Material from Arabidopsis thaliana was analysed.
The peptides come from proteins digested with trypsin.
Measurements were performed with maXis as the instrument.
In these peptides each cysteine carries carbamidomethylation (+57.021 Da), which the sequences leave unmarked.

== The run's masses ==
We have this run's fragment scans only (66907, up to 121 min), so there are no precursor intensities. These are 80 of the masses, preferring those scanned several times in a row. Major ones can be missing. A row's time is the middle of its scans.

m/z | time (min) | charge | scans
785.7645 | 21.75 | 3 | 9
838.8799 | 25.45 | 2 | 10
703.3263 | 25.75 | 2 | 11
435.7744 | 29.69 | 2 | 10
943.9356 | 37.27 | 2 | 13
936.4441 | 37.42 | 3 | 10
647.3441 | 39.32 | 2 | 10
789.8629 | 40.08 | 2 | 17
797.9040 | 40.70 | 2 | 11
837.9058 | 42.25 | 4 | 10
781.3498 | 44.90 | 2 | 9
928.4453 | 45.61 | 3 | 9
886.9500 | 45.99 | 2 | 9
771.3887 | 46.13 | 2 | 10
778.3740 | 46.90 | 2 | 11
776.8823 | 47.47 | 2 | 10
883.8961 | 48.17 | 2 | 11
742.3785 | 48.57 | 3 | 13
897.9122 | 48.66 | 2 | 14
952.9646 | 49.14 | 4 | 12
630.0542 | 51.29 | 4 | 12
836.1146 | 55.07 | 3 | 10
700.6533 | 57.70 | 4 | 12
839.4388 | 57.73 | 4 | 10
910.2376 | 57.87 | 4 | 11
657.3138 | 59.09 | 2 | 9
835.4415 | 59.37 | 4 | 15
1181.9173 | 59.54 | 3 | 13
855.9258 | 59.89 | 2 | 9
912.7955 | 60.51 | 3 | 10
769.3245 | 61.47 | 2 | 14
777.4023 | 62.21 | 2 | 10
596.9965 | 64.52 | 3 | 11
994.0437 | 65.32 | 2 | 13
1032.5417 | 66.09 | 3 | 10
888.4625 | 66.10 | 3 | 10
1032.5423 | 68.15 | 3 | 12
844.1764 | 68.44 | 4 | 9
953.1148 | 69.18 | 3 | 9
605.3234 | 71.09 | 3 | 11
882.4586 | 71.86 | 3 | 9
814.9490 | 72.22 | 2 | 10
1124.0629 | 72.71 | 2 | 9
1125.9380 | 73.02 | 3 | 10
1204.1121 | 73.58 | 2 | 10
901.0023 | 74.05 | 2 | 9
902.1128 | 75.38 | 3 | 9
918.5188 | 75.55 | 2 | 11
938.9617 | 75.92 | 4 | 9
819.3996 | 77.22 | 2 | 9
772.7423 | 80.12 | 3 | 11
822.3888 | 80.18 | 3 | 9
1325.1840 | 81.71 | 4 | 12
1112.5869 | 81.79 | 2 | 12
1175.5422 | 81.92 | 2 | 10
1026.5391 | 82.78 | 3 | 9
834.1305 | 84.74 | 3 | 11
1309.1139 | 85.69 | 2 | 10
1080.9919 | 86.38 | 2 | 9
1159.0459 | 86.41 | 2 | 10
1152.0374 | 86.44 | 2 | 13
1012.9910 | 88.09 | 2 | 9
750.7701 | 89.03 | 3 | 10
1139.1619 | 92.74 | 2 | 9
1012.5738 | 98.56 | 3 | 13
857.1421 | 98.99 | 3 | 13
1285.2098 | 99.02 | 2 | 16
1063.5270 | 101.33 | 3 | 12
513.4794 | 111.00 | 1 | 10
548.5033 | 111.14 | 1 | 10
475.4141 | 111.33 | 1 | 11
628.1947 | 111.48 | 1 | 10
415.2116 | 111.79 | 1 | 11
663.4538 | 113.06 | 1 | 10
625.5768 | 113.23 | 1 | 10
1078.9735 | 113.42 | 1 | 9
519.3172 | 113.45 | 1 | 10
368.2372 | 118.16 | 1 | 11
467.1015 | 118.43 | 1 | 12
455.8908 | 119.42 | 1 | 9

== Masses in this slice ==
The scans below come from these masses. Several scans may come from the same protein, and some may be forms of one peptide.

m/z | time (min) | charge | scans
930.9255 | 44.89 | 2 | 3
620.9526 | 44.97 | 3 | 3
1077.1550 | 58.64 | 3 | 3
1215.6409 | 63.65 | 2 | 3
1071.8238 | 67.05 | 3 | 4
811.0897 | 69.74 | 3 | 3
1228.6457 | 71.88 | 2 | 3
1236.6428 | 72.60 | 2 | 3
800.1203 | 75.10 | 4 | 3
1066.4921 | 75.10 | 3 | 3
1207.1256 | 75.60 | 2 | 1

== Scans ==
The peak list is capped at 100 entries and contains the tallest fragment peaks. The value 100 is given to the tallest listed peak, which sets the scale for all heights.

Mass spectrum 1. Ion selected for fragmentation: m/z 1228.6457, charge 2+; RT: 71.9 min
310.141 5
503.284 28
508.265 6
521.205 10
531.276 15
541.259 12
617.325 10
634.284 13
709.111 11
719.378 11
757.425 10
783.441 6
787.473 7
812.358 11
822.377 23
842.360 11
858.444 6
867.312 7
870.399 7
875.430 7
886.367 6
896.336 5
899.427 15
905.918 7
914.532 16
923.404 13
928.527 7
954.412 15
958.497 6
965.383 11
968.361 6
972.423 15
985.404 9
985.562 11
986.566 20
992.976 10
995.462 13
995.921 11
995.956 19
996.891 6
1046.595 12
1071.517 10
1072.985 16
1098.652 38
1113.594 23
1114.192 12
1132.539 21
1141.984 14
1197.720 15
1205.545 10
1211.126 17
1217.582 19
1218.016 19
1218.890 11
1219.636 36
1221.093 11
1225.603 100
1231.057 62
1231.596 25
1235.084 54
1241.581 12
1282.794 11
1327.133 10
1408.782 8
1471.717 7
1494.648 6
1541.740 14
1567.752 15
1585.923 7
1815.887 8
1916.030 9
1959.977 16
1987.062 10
Fragment ions: y5 (503.284) | y9 (914.532) | y10 (985.562) | y11 (1098.652) | y12 (1197.720) | y16 (1585.923) | y20 (1916.030) | y21 (1987.062) | b5 (541.259) | b10 (972.423) | b15 (1471.717) | b10-H2O (954.412) | b13-H2O (1241.581) | p-H2O++ (1219.636)
Proposed sequence: (+26)-TNDLAGDGTTTSVVLAQGLIAEGVK - 35%

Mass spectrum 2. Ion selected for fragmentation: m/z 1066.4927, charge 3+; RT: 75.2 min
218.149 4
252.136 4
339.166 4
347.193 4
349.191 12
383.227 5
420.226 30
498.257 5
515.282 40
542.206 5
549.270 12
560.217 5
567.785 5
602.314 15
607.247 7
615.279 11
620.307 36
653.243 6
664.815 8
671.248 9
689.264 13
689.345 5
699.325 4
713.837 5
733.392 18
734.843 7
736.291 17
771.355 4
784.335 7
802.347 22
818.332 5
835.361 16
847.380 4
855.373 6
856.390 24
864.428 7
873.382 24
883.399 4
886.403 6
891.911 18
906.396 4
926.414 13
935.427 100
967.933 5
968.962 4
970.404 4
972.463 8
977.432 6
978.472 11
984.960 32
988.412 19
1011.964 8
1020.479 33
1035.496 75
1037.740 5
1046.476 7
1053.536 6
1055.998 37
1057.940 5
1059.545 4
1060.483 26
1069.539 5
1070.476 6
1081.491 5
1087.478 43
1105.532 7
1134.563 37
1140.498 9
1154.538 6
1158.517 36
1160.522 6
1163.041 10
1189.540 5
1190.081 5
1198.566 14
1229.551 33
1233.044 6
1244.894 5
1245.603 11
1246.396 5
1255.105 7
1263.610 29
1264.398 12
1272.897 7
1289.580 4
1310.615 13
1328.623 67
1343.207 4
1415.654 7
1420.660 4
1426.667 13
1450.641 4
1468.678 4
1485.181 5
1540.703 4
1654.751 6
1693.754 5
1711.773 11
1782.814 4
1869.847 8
Fragment ions: y2 (218.149) | y3 (349.191) | y4 (420.226) | y5 (549.270) | y6 (620.307) | y7 (733.392) | y8 (864.428) | y9 (978.472) | y10 (1035.496) | y11 (1134.563) | y11++ (567.785) | y12 (1263.610) | y13 (1426.667) | y13++ (713.837) | y14 (1540.703) | y15 (1654.751) | y16 (1711.773) | y16++ (856.390) | y17 (1782.814) | y17++ (891.911) | y18 (1869.847) | y18++ (935.427) | y19++ (984.960) | y20++ (1020.479) | y21++ (1055.998) | y22++ (1105.532) | y23++ (1163.041) | y24++ (1198.566) | y25++ (1255.105) | y28++ (1420.660) | y29++ (1485.181) | b5 (560.217) | b6 (689.264) | b7 (802.347) | b8 (873.382) | b9 (988.412) | b10 (1087.478) | b11 (1158.517) | b12 (1229.551) | b13 (1328.623) | b14 (1415.654) | y12-H2O (1245.603) | y16-H2O (1693.754) | y16-H2O++ (847.380) | y17-NH3++ (883.399) | y18-H2O++ (926.414) | y20-NH3++ (1011.964) | y23-NH3++ (1154.538) | b5-H2O (542.206) | b6-H2O (671.248) | b7-H2O (784.335) | b8-H2O (855.373) | b9-H2O (970.404) | b11-H2O (1140.498) | b13-H2O (1310.615) | b15-H2O (1468.678) | p-H2O+++ (1060.483)
Proposed sequence: EVEDSELADVAAVSAGNNYEVGNMIAEAMAK - 99%

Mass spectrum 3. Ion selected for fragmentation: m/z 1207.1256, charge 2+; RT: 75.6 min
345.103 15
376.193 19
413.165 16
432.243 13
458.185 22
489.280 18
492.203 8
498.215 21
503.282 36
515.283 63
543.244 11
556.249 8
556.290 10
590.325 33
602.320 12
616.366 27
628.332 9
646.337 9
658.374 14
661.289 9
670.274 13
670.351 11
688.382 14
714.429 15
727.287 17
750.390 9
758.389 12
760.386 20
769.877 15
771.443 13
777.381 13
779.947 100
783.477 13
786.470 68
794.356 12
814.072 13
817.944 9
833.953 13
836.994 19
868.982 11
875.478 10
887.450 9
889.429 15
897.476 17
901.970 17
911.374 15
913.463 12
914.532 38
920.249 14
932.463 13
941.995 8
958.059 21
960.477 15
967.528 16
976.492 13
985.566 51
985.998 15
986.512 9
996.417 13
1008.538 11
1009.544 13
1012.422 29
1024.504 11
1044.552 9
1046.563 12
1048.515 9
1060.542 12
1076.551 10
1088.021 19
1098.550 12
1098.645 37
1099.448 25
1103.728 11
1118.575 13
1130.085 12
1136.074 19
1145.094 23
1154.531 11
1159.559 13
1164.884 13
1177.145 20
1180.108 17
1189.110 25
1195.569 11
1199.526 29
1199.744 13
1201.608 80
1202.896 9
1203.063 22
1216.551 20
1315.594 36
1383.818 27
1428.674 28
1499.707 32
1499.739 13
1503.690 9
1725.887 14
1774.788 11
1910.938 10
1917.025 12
Fragment ions: y4 (432.243) | y5 (503.282) | y6 (616.366) | y8 (786.470) | y9 (914.532) | y10 (985.566) | y11 (1098.645) | y14 (1383.818) | b5 (498.215) | b7 (670.274) | b8 (727.287) | b13 (1216.551) | b14 (1315.594) | b15 (1428.674) | b16 (1499.707) | b20 (1910.938) | b10-H2O (911.374) | b11-H2O (1012.422) | b12-H2O (1099.448)
Proposed sequence: TN(-nh3)DLAGDGTTTSVVLAQGLIAEGVK - 70%

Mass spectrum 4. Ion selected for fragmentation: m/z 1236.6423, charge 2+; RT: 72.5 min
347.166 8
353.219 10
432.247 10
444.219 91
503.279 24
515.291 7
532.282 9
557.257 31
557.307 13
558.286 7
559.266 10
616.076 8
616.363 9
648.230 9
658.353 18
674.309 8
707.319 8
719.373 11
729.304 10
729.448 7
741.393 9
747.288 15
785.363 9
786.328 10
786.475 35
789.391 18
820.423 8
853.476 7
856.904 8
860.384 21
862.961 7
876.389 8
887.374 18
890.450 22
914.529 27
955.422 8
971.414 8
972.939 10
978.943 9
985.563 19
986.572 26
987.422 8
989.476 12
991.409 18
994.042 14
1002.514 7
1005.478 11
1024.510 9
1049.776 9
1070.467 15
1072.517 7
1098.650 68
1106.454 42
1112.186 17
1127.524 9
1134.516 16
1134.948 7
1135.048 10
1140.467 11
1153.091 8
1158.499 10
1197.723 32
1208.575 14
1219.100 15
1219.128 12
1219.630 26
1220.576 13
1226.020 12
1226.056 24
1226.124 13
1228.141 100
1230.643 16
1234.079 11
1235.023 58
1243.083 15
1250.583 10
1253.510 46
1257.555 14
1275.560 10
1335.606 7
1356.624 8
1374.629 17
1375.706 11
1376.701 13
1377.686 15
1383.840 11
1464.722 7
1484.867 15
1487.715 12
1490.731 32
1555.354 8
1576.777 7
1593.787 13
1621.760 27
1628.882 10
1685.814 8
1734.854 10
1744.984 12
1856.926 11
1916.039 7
Fragment ions: y4 (432.247) | y5 (503.279) | y6 (616.363) | y7 (729.448) | y8 (786.475) | y9 (914.529) | y10 (985.563) | y11 (1098.650) | y12 (1197.723) | y14 (1383.840) | y15 (1484.867) | y20 (1916.039) | y21++ (994.042) | b5 (557.257) | b7 (729.304) | b8 (786.328) | b9 (887.374) | b13 (1275.560) | b14 (1374.629) | b15 (1487.715) | b19 (1856.926) | b10-NH3 (971.414) | b12-H2O (1158.499) | b13-H2O (1257.555) | b14-H2O (1356.624) | p-NH3++ (1228.141)
Proposed sequence: (ac)-TNDLAGDGTTTSVVLAQGLIAEGVK - 65%

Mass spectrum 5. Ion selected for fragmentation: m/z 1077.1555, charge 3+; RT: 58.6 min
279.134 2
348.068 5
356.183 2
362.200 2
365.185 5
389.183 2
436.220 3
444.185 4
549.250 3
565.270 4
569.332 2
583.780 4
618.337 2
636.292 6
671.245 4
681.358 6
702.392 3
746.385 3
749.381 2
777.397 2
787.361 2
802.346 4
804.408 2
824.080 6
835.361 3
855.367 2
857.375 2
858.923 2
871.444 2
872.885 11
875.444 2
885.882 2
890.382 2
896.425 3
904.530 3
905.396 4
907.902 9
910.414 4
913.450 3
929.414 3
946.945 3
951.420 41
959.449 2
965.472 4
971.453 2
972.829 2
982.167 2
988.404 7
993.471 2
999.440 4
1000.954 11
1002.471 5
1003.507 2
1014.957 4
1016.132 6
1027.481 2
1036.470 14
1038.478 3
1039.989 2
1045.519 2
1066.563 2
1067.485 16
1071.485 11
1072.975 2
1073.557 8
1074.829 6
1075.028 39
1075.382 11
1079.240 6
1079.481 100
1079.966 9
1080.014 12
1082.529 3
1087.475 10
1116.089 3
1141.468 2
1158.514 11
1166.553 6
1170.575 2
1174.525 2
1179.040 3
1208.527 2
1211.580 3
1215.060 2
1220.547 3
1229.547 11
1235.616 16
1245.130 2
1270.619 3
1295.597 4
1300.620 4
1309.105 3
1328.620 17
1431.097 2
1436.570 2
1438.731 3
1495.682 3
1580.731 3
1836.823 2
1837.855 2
Compared with scan 2, this peptide measures about 31.99 Da heavier. Shared peaks include that scan's b7, b9, b10, b11, b12 and b13. Shifted by that mass, divided by the ion's charge: that scan's y8 to 896.425, y10 to 1067.485, y11 to 1166.553, y11++ to 583.780, y12 to 1295.597.
Fragment ions: y3 (365.185) | y4 (436.220) | y5 (565.270) | y7 (749.381) | y8 (896.425) | y10 (1067.485) | y11 (1166.553) | y11++ (583.780) | y12 (1295.597) | y17++ (907.902) | y18++ (951.420) | y19++ (1000.954) | y20++ (1036.470) | y23++ (1179.040) | b7 (802.346) | b9 (988.404) | b10 (1087.475) | b11 (1158.514) | b12 (1229.547) | b13 (1328.620) | y15-NH3++ (835.361) | b6-H2O (671.245) | b8-H2O (855.367) | a13 (1300.620) | p-NH3+++ (1071.485)
Proposed sequence: EVEDSELADVAAVSAGNNYEVGNM(ox)IAEAM(ox)AK - 99%

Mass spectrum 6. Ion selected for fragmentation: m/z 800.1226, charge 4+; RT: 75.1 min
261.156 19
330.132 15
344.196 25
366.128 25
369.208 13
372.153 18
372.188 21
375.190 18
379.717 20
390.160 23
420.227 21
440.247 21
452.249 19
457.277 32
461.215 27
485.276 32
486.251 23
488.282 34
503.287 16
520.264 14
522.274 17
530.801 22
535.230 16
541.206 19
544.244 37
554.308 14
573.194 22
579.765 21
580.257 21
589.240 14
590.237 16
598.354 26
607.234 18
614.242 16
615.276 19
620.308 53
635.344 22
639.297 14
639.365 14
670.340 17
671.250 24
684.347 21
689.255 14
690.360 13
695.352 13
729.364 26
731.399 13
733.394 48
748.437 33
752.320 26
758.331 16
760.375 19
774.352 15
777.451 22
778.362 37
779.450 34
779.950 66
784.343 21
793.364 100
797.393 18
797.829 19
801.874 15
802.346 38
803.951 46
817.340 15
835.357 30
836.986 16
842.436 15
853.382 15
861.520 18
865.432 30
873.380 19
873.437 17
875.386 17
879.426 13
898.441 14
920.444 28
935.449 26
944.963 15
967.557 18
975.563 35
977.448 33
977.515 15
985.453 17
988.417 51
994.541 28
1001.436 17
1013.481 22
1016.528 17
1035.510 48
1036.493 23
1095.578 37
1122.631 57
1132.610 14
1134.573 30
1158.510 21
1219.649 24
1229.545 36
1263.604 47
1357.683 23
The same neutral mass as scan 2, at another charge and at about the same time. The peaks in common include scan 2's b11, b12, y4, y6, y7, y10, y11 and y12.
Fragment ions: y4 (420.227) | y6 (620.308) | y7 (733.394) | y10 (1035.510) | y11 (1134.573) | y12 (1263.604) | b6 (689.255) | b7 (802.346) | b8 (873.380) | b9 (988.417) | b11 (1158.510) | b12 (1229.545) | b6-H2O (671.250) | b7-H2O (784.343) | a7 (774.352)
Proposed sequence: EVEDSELADVAAVSAGNNYEVGNMIAEAMAK - 90%

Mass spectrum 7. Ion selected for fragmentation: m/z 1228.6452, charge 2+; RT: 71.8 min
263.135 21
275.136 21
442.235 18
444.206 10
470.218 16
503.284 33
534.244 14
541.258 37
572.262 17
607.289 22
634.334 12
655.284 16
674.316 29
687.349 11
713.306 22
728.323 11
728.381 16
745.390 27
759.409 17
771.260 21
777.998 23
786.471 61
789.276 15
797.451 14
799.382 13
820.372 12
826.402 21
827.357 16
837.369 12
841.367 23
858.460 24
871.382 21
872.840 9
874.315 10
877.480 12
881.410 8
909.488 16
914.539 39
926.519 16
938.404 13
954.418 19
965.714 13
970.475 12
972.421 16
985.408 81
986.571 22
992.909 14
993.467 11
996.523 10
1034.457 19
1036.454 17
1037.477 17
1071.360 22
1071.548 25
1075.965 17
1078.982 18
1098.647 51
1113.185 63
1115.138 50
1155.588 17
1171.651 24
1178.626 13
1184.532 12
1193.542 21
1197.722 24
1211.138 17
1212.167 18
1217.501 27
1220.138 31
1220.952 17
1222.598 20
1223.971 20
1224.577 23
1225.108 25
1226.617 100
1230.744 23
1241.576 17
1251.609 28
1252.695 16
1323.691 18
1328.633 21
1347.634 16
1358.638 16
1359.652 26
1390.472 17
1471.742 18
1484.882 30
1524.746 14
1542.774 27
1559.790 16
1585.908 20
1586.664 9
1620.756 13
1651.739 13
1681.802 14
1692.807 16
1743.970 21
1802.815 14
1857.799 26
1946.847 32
Fragment ions: y5 (503.284) | y8 (786.471) | y9 (914.539) | y11 (1098.647) | y12 (1197.722) | y15 (1484.882) | y16 (1585.908) | y18 (1743.970) | b4 (470.218) | b5 (541.258) | b7 (713.306) | b9 (871.382) | b10 (972.421) | b14 (1358.638) | b15 (1471.742) | b16 (1542.774) | b10-H2O (954.418) | b13-H2O (1241.576) | b16-H2O (1524.746) | p-NH3++ (1220.138) | b14 isotope (1359.652)
Proposed sequence: (+26)-TNDLAGDGTTTSVVLAQGLIAEGVK - 40%

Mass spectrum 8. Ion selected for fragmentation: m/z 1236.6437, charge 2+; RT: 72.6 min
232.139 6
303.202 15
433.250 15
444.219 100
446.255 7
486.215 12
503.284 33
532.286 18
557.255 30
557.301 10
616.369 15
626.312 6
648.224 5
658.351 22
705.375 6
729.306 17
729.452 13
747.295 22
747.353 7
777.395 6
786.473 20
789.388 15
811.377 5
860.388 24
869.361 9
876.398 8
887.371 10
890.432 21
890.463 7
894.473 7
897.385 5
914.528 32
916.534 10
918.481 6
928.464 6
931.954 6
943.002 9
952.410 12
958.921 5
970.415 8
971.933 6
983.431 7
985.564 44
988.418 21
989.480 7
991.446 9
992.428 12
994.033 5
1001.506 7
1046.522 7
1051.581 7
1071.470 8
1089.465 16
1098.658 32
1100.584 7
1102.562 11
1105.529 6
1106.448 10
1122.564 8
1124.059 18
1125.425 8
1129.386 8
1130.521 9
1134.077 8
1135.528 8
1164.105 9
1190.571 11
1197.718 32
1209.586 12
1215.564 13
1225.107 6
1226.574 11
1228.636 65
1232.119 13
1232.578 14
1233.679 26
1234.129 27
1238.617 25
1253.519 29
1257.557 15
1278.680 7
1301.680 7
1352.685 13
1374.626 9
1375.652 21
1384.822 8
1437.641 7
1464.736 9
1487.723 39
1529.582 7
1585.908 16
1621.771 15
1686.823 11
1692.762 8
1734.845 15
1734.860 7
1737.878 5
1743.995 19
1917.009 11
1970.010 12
Fragment ions: y3 (303.202) | y5 (503.284) | y6 (616.369) | y7 (729.452) | y8 (786.473) | y9 (914.528) | y10 (985.564) | y11 (1098.658) | y12 (1197.718) | y16 (1585.908) | y18 (1743.995) | y21++ (994.033) | b4 (486.215) | b5 (557.255) | b7 (729.306) | b9 (887.371) | b10 (988.418) | b11 (1089.465) | b14 (1374.626) | b15 (1487.723) | b17 (1686.823) | b20 (1970.010) | b9-H2O (869.361) | b10-H2O (970.415) | b11-H2O (1071.470) | b13-H2O (1257.557)
Proposed sequence: (ac)-TNDLAGDGTTTSVVLAQGLIAEGVK - 90%

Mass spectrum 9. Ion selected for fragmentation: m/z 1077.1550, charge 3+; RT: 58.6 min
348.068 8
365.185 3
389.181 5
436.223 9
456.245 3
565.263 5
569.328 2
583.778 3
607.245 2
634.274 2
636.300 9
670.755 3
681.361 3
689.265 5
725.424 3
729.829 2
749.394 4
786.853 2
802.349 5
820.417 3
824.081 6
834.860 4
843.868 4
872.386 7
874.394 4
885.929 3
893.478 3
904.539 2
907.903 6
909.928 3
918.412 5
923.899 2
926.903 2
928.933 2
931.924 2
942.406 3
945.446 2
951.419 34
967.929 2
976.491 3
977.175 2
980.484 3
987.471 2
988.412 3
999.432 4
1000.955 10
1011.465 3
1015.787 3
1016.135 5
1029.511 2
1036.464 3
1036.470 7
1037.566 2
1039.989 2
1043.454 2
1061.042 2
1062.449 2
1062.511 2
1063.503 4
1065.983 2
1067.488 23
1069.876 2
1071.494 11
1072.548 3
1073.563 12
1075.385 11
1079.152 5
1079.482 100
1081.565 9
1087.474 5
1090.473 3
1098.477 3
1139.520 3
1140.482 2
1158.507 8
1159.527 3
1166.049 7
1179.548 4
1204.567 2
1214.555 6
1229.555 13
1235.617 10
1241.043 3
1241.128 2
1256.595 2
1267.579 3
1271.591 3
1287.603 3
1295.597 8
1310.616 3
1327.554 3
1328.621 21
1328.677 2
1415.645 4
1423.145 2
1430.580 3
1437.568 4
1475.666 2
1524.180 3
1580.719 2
Same precursor as scan 5 and at about the same time. The peaks in common include scan 5's y7, y10, y11++, y12, y17++, y18++, y19++ and y20++.
Fragment ions: y3 (365.185) | y4 (436.223) | y5 (565.263) | y6 (636.300) | y7 (749.394) | y10 (1067.488) | y11++ (583.778) | y12 (1295.597) | y13++ (729.829) | y14++ (786.853) | y15++ (843.868) | y16++ (872.386) | y17++ (907.903) | y18++ (951.419) | y19++ (1000.955) | y20++ (1036.470) | y24++ (1214.555) | b6 (689.265) | b7 (802.349) | b9 (988.412) | b10 (1087.474) | b11 (1158.507) | b12 (1229.555) | b13 (1328.621) | b14 (1415.645) | y15-H2O++ (834.860) | y18-H2O++ (942.406) | b13-H2O (1310.616)
Proposed sequence: EVEDSELADVAAVSAGNNYEVGNM(ox)IAEAM(ox)AK - 99%

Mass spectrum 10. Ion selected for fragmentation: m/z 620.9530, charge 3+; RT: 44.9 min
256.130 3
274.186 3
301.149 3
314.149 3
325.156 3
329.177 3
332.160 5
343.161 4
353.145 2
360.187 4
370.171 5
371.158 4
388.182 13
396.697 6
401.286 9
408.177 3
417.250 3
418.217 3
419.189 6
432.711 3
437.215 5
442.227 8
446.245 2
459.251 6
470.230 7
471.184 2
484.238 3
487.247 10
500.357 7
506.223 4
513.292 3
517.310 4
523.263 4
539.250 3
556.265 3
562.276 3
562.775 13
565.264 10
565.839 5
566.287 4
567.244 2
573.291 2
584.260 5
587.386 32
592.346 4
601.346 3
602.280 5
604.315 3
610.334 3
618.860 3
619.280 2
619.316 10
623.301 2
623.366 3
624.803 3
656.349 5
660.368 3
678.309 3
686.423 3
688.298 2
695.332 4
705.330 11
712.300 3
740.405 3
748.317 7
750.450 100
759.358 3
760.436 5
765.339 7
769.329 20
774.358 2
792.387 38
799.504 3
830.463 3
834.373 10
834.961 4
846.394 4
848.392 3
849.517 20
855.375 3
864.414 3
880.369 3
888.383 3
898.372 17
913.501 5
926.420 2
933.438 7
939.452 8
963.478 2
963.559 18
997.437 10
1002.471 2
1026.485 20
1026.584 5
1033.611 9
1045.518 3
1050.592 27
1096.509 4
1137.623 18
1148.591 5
Fragment ions: y3 (437.215) | y4 (565.264) | y5 (712.300) | y6 (769.329) | y7 (898.372) | y8 (997.437) | y9 (1096.509) | b6 (602.280) | b7 (765.339) | b8 (864.414) | b9 (963.478) | y6-CH4SO (705.330) | y7-CH4SO (834.373) | y7-H2O (880.369) | y8-CH4SO (933.438) | y11-NH3++ (678.309) | b5-H2O (471.184) | b6-H2O (584.260) | b7-NH3 (748.317) | b8-H2O (846.394)
Proposed sequence: SAENSLYVVEGM(ox)QFDR - 99%

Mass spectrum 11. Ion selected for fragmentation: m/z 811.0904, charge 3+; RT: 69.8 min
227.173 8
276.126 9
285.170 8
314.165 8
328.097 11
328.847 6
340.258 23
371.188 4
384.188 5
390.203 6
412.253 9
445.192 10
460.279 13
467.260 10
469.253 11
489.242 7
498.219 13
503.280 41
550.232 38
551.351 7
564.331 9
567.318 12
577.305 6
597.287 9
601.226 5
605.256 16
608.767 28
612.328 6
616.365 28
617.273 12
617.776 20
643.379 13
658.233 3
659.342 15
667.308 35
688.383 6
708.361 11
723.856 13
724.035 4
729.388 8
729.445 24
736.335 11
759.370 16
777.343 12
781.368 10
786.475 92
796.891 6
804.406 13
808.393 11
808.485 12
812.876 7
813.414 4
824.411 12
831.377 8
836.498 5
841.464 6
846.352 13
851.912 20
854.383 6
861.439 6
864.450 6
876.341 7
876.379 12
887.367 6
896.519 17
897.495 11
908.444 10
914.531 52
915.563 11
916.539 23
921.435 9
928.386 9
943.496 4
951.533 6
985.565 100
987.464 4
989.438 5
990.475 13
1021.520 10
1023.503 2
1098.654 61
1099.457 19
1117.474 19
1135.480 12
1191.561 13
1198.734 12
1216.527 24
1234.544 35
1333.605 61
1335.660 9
Compared with scan 8, the neutral mass is about 41.02 Da lighter. The peaks in common include that scan's y5, y6, y7, y8, y9, y10 and y11. Shifted by that mass: that scan's b4 to 445.192, b9 to 846.352, b14 to 1333.605.
Fragment ions: y5 (503.280) | y6 (616.365) | y7 (729.445) | y8 (786.475) | y9 (914.531) | y10 (985.565) | y11 (1098.654) | b4 (445.192) | b9 (846.352) | b12 (1135.480) | b13 (1234.544) | b14 (1333.605) | y9-H2O (896.519) | y9-NH3 (897.495) | b5-H2O (498.219) | b12-H2O (1117.474) | b13-H2O (1216.527) | internal LI (227.173) | internal VLAQ (412.253)
Proposed sequence: TN(deam)DLAGDGTTTSVVLAQGLIAEGVK - 85%

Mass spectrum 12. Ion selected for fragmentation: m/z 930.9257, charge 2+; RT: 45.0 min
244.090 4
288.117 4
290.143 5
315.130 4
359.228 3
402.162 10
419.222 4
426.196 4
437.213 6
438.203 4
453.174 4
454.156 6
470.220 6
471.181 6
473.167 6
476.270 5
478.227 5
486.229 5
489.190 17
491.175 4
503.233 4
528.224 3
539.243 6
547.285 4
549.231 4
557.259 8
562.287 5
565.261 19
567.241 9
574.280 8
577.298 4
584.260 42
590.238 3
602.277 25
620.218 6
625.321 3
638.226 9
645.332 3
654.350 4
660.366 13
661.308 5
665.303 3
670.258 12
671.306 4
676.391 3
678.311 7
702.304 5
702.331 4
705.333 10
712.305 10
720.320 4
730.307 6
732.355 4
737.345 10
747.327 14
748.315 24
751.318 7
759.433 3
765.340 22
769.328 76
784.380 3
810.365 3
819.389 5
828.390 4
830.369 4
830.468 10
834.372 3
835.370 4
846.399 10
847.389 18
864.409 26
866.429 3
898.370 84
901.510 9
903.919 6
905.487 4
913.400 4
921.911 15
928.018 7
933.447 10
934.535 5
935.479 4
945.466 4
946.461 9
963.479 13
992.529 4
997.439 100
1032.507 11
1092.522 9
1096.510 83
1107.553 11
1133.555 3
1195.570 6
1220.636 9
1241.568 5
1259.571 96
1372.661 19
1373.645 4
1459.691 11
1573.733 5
Same neutral mass as scan 10, at another charge and at about the same time. Shared peaks include that scan's b8, b9, y3, y5, y6, y7, y8 and y9.
Fragment ions: y2 (290.143) | y3 (437.213) | y5 (712.305) | y6 (769.328) | y7 (898.370) | y8 (997.439) | y9 (1096.510) | y10 (1259.571) | y11 (1372.661) | y12 (1459.691) | y13 (1573.733) | b3 (288.117) | b4 (402.162) | b5 (489.190) | b6 (602.277) | b7 (765.340) | b8 (864.409) | b9 (963.479) | b10 (1092.522) | y6-CH4SO (705.333) | y6-H2O (751.318) | y7-CH4SO (834.372) | y8-CH4SO (933.447) | y9-CH4SO (1032.507) | y10-CH4SO (1195.570) | y10-H2O (1241.568) | y11-NH3++ (678.311) | b5-H2O (471.181) | b6-H2O (584.260) | b7-H2O (747.327) | b7-NH3 (748.315) | b8-H2O (846.399) | b8-NH3 (847.389) | b9-H2O (945.466) | a6 (574.280) | a7 (737.345) | a9 (935.479) | p-H2O++ (921.911) | internal EN (244.090) | internal AEN (315.130) | internal NSLY (478.227)
Proposed sequence: SAENSLYVVEGM(ox)QFDR - 99%

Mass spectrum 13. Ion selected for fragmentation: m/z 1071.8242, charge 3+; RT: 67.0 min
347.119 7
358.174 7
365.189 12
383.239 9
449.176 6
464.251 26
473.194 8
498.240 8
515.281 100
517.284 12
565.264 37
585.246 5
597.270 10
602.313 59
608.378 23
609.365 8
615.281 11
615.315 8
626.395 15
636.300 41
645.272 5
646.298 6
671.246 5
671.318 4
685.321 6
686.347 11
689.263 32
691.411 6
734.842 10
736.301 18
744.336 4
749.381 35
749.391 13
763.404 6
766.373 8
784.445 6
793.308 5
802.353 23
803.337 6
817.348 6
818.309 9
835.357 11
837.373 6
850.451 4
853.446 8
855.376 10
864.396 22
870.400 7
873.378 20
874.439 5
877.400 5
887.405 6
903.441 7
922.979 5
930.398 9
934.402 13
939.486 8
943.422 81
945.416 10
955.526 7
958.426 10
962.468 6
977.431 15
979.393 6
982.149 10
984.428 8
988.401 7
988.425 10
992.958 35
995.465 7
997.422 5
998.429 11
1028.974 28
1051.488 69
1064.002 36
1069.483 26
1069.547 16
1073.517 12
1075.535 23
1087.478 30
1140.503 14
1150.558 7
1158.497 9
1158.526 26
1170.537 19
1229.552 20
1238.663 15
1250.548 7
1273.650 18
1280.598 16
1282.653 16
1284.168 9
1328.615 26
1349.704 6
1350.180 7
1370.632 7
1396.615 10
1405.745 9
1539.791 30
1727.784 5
Against scan 9, the neutral mass is about 15.99 Da lighter. Shared peaks include scan 9's b10, b11, b12, b13, y3, y5, y6 and y7. Moved by the same mass, divided by the ion's charge: scan 9's y10 to 1051.488, y16++ to 864.396, y18++ to 943.422, y19++ to 992.958.
Fragment ions: y3 (365.189) | y5 (565.264) | y6 (636.300) | y7 (749.391) | y10 (1051.488) | y11 (1150.558) | y16 (1727.784) | y16++ (864.396) | y18++ (943.422) | y19++ (992.958) | y21++ (1064.002) | b4 (473.194) | b6 (689.263) | b7 (802.353) | b8 (873.378) | b9 (988.401) | b10 (1087.478) | b11 (1158.526) | b12 (1229.552) | b13 (1328.615) | y9-NH3 (977.431) | y18-H2O++ (934.402) | y19-NH3++ (984.428) | b6-H2O (671.246) | b8-H2O (855.376) | b10-H2O (1069.483) | b11-H2O (1140.503) | internal GNNY (449.176)
Proposed sequence: EVEDSELADVAAVSAGNNYEVGNMIAEAM(ox)AK - 99%

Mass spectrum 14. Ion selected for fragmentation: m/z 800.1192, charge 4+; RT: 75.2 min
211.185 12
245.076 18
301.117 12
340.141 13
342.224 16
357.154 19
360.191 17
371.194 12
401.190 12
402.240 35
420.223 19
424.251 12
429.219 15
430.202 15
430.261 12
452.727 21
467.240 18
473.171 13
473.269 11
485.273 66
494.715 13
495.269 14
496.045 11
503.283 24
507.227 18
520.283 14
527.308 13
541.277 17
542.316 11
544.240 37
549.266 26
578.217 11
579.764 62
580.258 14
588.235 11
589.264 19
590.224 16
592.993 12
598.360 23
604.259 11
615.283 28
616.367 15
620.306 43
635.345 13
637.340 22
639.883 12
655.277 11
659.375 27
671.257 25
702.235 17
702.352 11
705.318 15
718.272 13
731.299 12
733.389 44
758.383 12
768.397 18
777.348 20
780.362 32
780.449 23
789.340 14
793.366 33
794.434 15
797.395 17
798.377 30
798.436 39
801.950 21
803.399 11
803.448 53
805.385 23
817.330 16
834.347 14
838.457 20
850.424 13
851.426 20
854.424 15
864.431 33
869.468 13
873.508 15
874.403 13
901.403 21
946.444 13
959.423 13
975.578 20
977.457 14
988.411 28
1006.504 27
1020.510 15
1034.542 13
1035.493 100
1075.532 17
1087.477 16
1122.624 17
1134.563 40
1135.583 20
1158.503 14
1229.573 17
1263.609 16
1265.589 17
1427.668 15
The same neutral mass as scan 2, in a different charge state and at about the same time. Shared peaks include that scan's y4, y5, y6, y7, y8, y10, y11 and y12.
Fragment ions: y4 (420.223) | y5 (549.266) | y6 (620.306) | y7 (733.389) | y8 (864.431) | y10 (1035.493) | y11 (1134.563) | y12 (1263.609) | b9 (988.411) | b10 (1087.477) | b11 (1158.503) | y13-NH3++ (705.318) | b6-H2O (671.257) | internal AGNN (357.154)
Proposed sequence: EVEDSELADVAAVSAGNNYEVGNMIAEAMAK - 90%

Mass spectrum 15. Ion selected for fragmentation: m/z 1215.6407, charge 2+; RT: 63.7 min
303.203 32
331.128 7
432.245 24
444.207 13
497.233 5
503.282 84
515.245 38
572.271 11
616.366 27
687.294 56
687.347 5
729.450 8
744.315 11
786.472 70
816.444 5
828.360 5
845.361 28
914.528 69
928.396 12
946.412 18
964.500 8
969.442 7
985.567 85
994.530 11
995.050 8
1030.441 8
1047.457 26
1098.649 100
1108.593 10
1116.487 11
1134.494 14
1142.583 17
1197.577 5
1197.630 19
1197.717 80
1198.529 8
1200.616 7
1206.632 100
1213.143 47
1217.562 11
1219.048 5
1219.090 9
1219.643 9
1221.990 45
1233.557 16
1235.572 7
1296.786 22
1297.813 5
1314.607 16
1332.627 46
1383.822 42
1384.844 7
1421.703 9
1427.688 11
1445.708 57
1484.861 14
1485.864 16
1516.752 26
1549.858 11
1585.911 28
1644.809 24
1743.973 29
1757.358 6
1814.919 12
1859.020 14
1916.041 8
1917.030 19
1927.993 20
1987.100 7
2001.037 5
Against scan 11, this peptide measures about 0.98 Da lighter. Recurring here: that scan's y5, y6, y7, y8, y9, y10 and y11. Shifted by that mass: scan 11's b4 to 444.207, b9 to 845.361, b12 to 1134.494, b13 to 1233.557, b14 to 1332.627.
Fragment ions: y3 (303.203) | y4 (432.245) | y5 (503.282) | y6 (616.366) | y7 (729.450) | y8 (786.472) | y9 (914.528) | y10 (985.567) | y11 (1098.649) | y12 (1197.717) | y13 (1296.786) | y14 (1383.822) | y15 (1484.861) | y16 (1585.911) | y18 (1743.973) | y19 (1859.020) | y20 (1916.041) | b3 (331.128) | b4 (444.207) | b5 (515.245) | b6 (572.271) | b7 (687.294) | b8 (744.315) | b9 (845.361) | b10 (946.412) | b11 (1047.457) | b12 (1134.494) | b13 (1233.557) | b14 (1332.627) | b15 (1445.708) | b16 (1516.752) | b17 (1644.809) | b19 (1814.919) | b20 (1927.993) | b5-H2O (497.233) | b10-H2O (928.396) | b11-NH3 (1030.441) | b12-H2O (1116.487) | b14-H2O (1314.607) | b15-H2O (1427.688) | p-H2O++ (1206.632) | y15 isotope (1485.864)
Proposed sequence: TNDLAGDGTTTSVVLAQGLIAEGVK - 99%

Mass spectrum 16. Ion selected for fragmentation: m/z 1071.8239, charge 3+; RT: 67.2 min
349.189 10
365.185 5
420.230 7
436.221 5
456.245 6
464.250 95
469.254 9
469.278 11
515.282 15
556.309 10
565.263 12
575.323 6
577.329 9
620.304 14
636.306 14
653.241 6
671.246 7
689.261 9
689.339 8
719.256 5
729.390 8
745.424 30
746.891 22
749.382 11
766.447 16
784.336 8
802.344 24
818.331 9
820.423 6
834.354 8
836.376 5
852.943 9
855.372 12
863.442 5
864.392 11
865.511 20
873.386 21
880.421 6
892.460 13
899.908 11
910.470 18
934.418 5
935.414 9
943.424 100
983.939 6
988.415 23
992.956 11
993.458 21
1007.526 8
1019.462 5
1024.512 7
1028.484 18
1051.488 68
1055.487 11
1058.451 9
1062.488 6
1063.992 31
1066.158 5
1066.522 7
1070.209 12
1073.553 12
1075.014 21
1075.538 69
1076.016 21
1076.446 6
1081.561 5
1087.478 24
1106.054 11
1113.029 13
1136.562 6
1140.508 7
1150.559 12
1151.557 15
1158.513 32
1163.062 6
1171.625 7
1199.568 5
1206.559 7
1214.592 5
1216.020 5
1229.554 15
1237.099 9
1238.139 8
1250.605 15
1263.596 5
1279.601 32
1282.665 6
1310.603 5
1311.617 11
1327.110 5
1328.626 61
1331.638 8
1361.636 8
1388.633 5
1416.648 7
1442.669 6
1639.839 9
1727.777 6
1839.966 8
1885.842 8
Same precursor as scan 13 and at about the same time. The peaks in common include that scan's y7, y10, y11, y16, y16++, y18++, y19++ and y21++.
Fragment ions: y3 (365.185) | y4 (436.221) | y5 (565.263) | y6 (636.306) | y7 (749.382) | y8 (880.421) | y10 (1051.488) | y11 (1150.559) | y12 (1279.601) | y13 (1442.669) | y16 (1727.777) | y16++ (864.392) | y17++ (899.908) | y18 (1885.842) | y18++ (943.424) | y19++ (992.956) | y20++ (1028.484) | y21++ (1063.992) | y24++ (1206.559) | b6 (689.261) | b7 (802.344) | b8 (873.386) | b9 (988.415) | b10 (1087.478) | b11 (1158.513) | b12 (1229.554) | b13 (1328.626) | y18-H2O++ (934.418) | y19-H2O++ (983.939) | y20-H2O++ (1019.462) | y21-NH3++ (1055.487) | b6-H2O (671.246) | b7-H2O (784.336) | b8-H2O (855.372) | b11-H2O (1140.508) | b13-H2O (1310.603) | p-NH3+++ (1066.158) | y19++ isotope (993.458) | y11 isotope (1151.557)
Proposed sequence: EVEDSELADVAAVSAGNNYEVGNMIAEAM(ox)AK - 99%

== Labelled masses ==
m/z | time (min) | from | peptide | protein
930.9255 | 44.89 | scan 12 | SAENSLYVVEGM(ox)QFDR | CPN60B3
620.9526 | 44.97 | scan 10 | SAENSLYVVEGM(ox)QFDR | CPN60B3
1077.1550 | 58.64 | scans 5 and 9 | EVEDSELADVAAVSAGNNYEVGNM(ox)IAEAM(ox)AK | CPN60B3
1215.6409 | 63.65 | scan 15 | TNDLAGDGTTTSVVLAQGLIAEGVK | CPN60B3
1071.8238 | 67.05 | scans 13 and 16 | EVEDSELADVAAVSAGNNYEVGNMIAEAM(ox)AK | CPN60B3
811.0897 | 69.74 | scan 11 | TN(deam)DLAGDGTTTSVVLAQGLIAEGVK | CPN60B3
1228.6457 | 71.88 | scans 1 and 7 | (+26)-TNDLAGDGTTTSVVLAQGLIAEGVK (only a guess) | CPN60B3, if the peptide is right
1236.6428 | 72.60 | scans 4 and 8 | (ac)-TNDLAGDGTTTSVVLAQGLIAEGVK | CPN60B3
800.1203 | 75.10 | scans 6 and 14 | EVEDSELADVAAVSAGNNYEVGNMIAEAMAK | CPN60B3
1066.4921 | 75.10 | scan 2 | EVEDSELADVAAVSAGNNYEVGNMIAEAMAK | CPN60B3
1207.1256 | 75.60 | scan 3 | TN(-nh3)DLAGDGTTTSVVLAQGLIAEGVK (uncertain) | CPN60B3, if the peptide is right

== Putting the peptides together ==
- Scans 2, 5, 6, 8, 9, 10, 11, 12, 13, 14, 15 and 16: 3 peptides of Chaperonin 60 subunit beta 3, chloroplastic (CPN60B3, C0Z361). These scans cover residues 132-156, 188-218 and 232-247 of its 597 residues. Scans 1, 3, 4 and 7 may belong here too.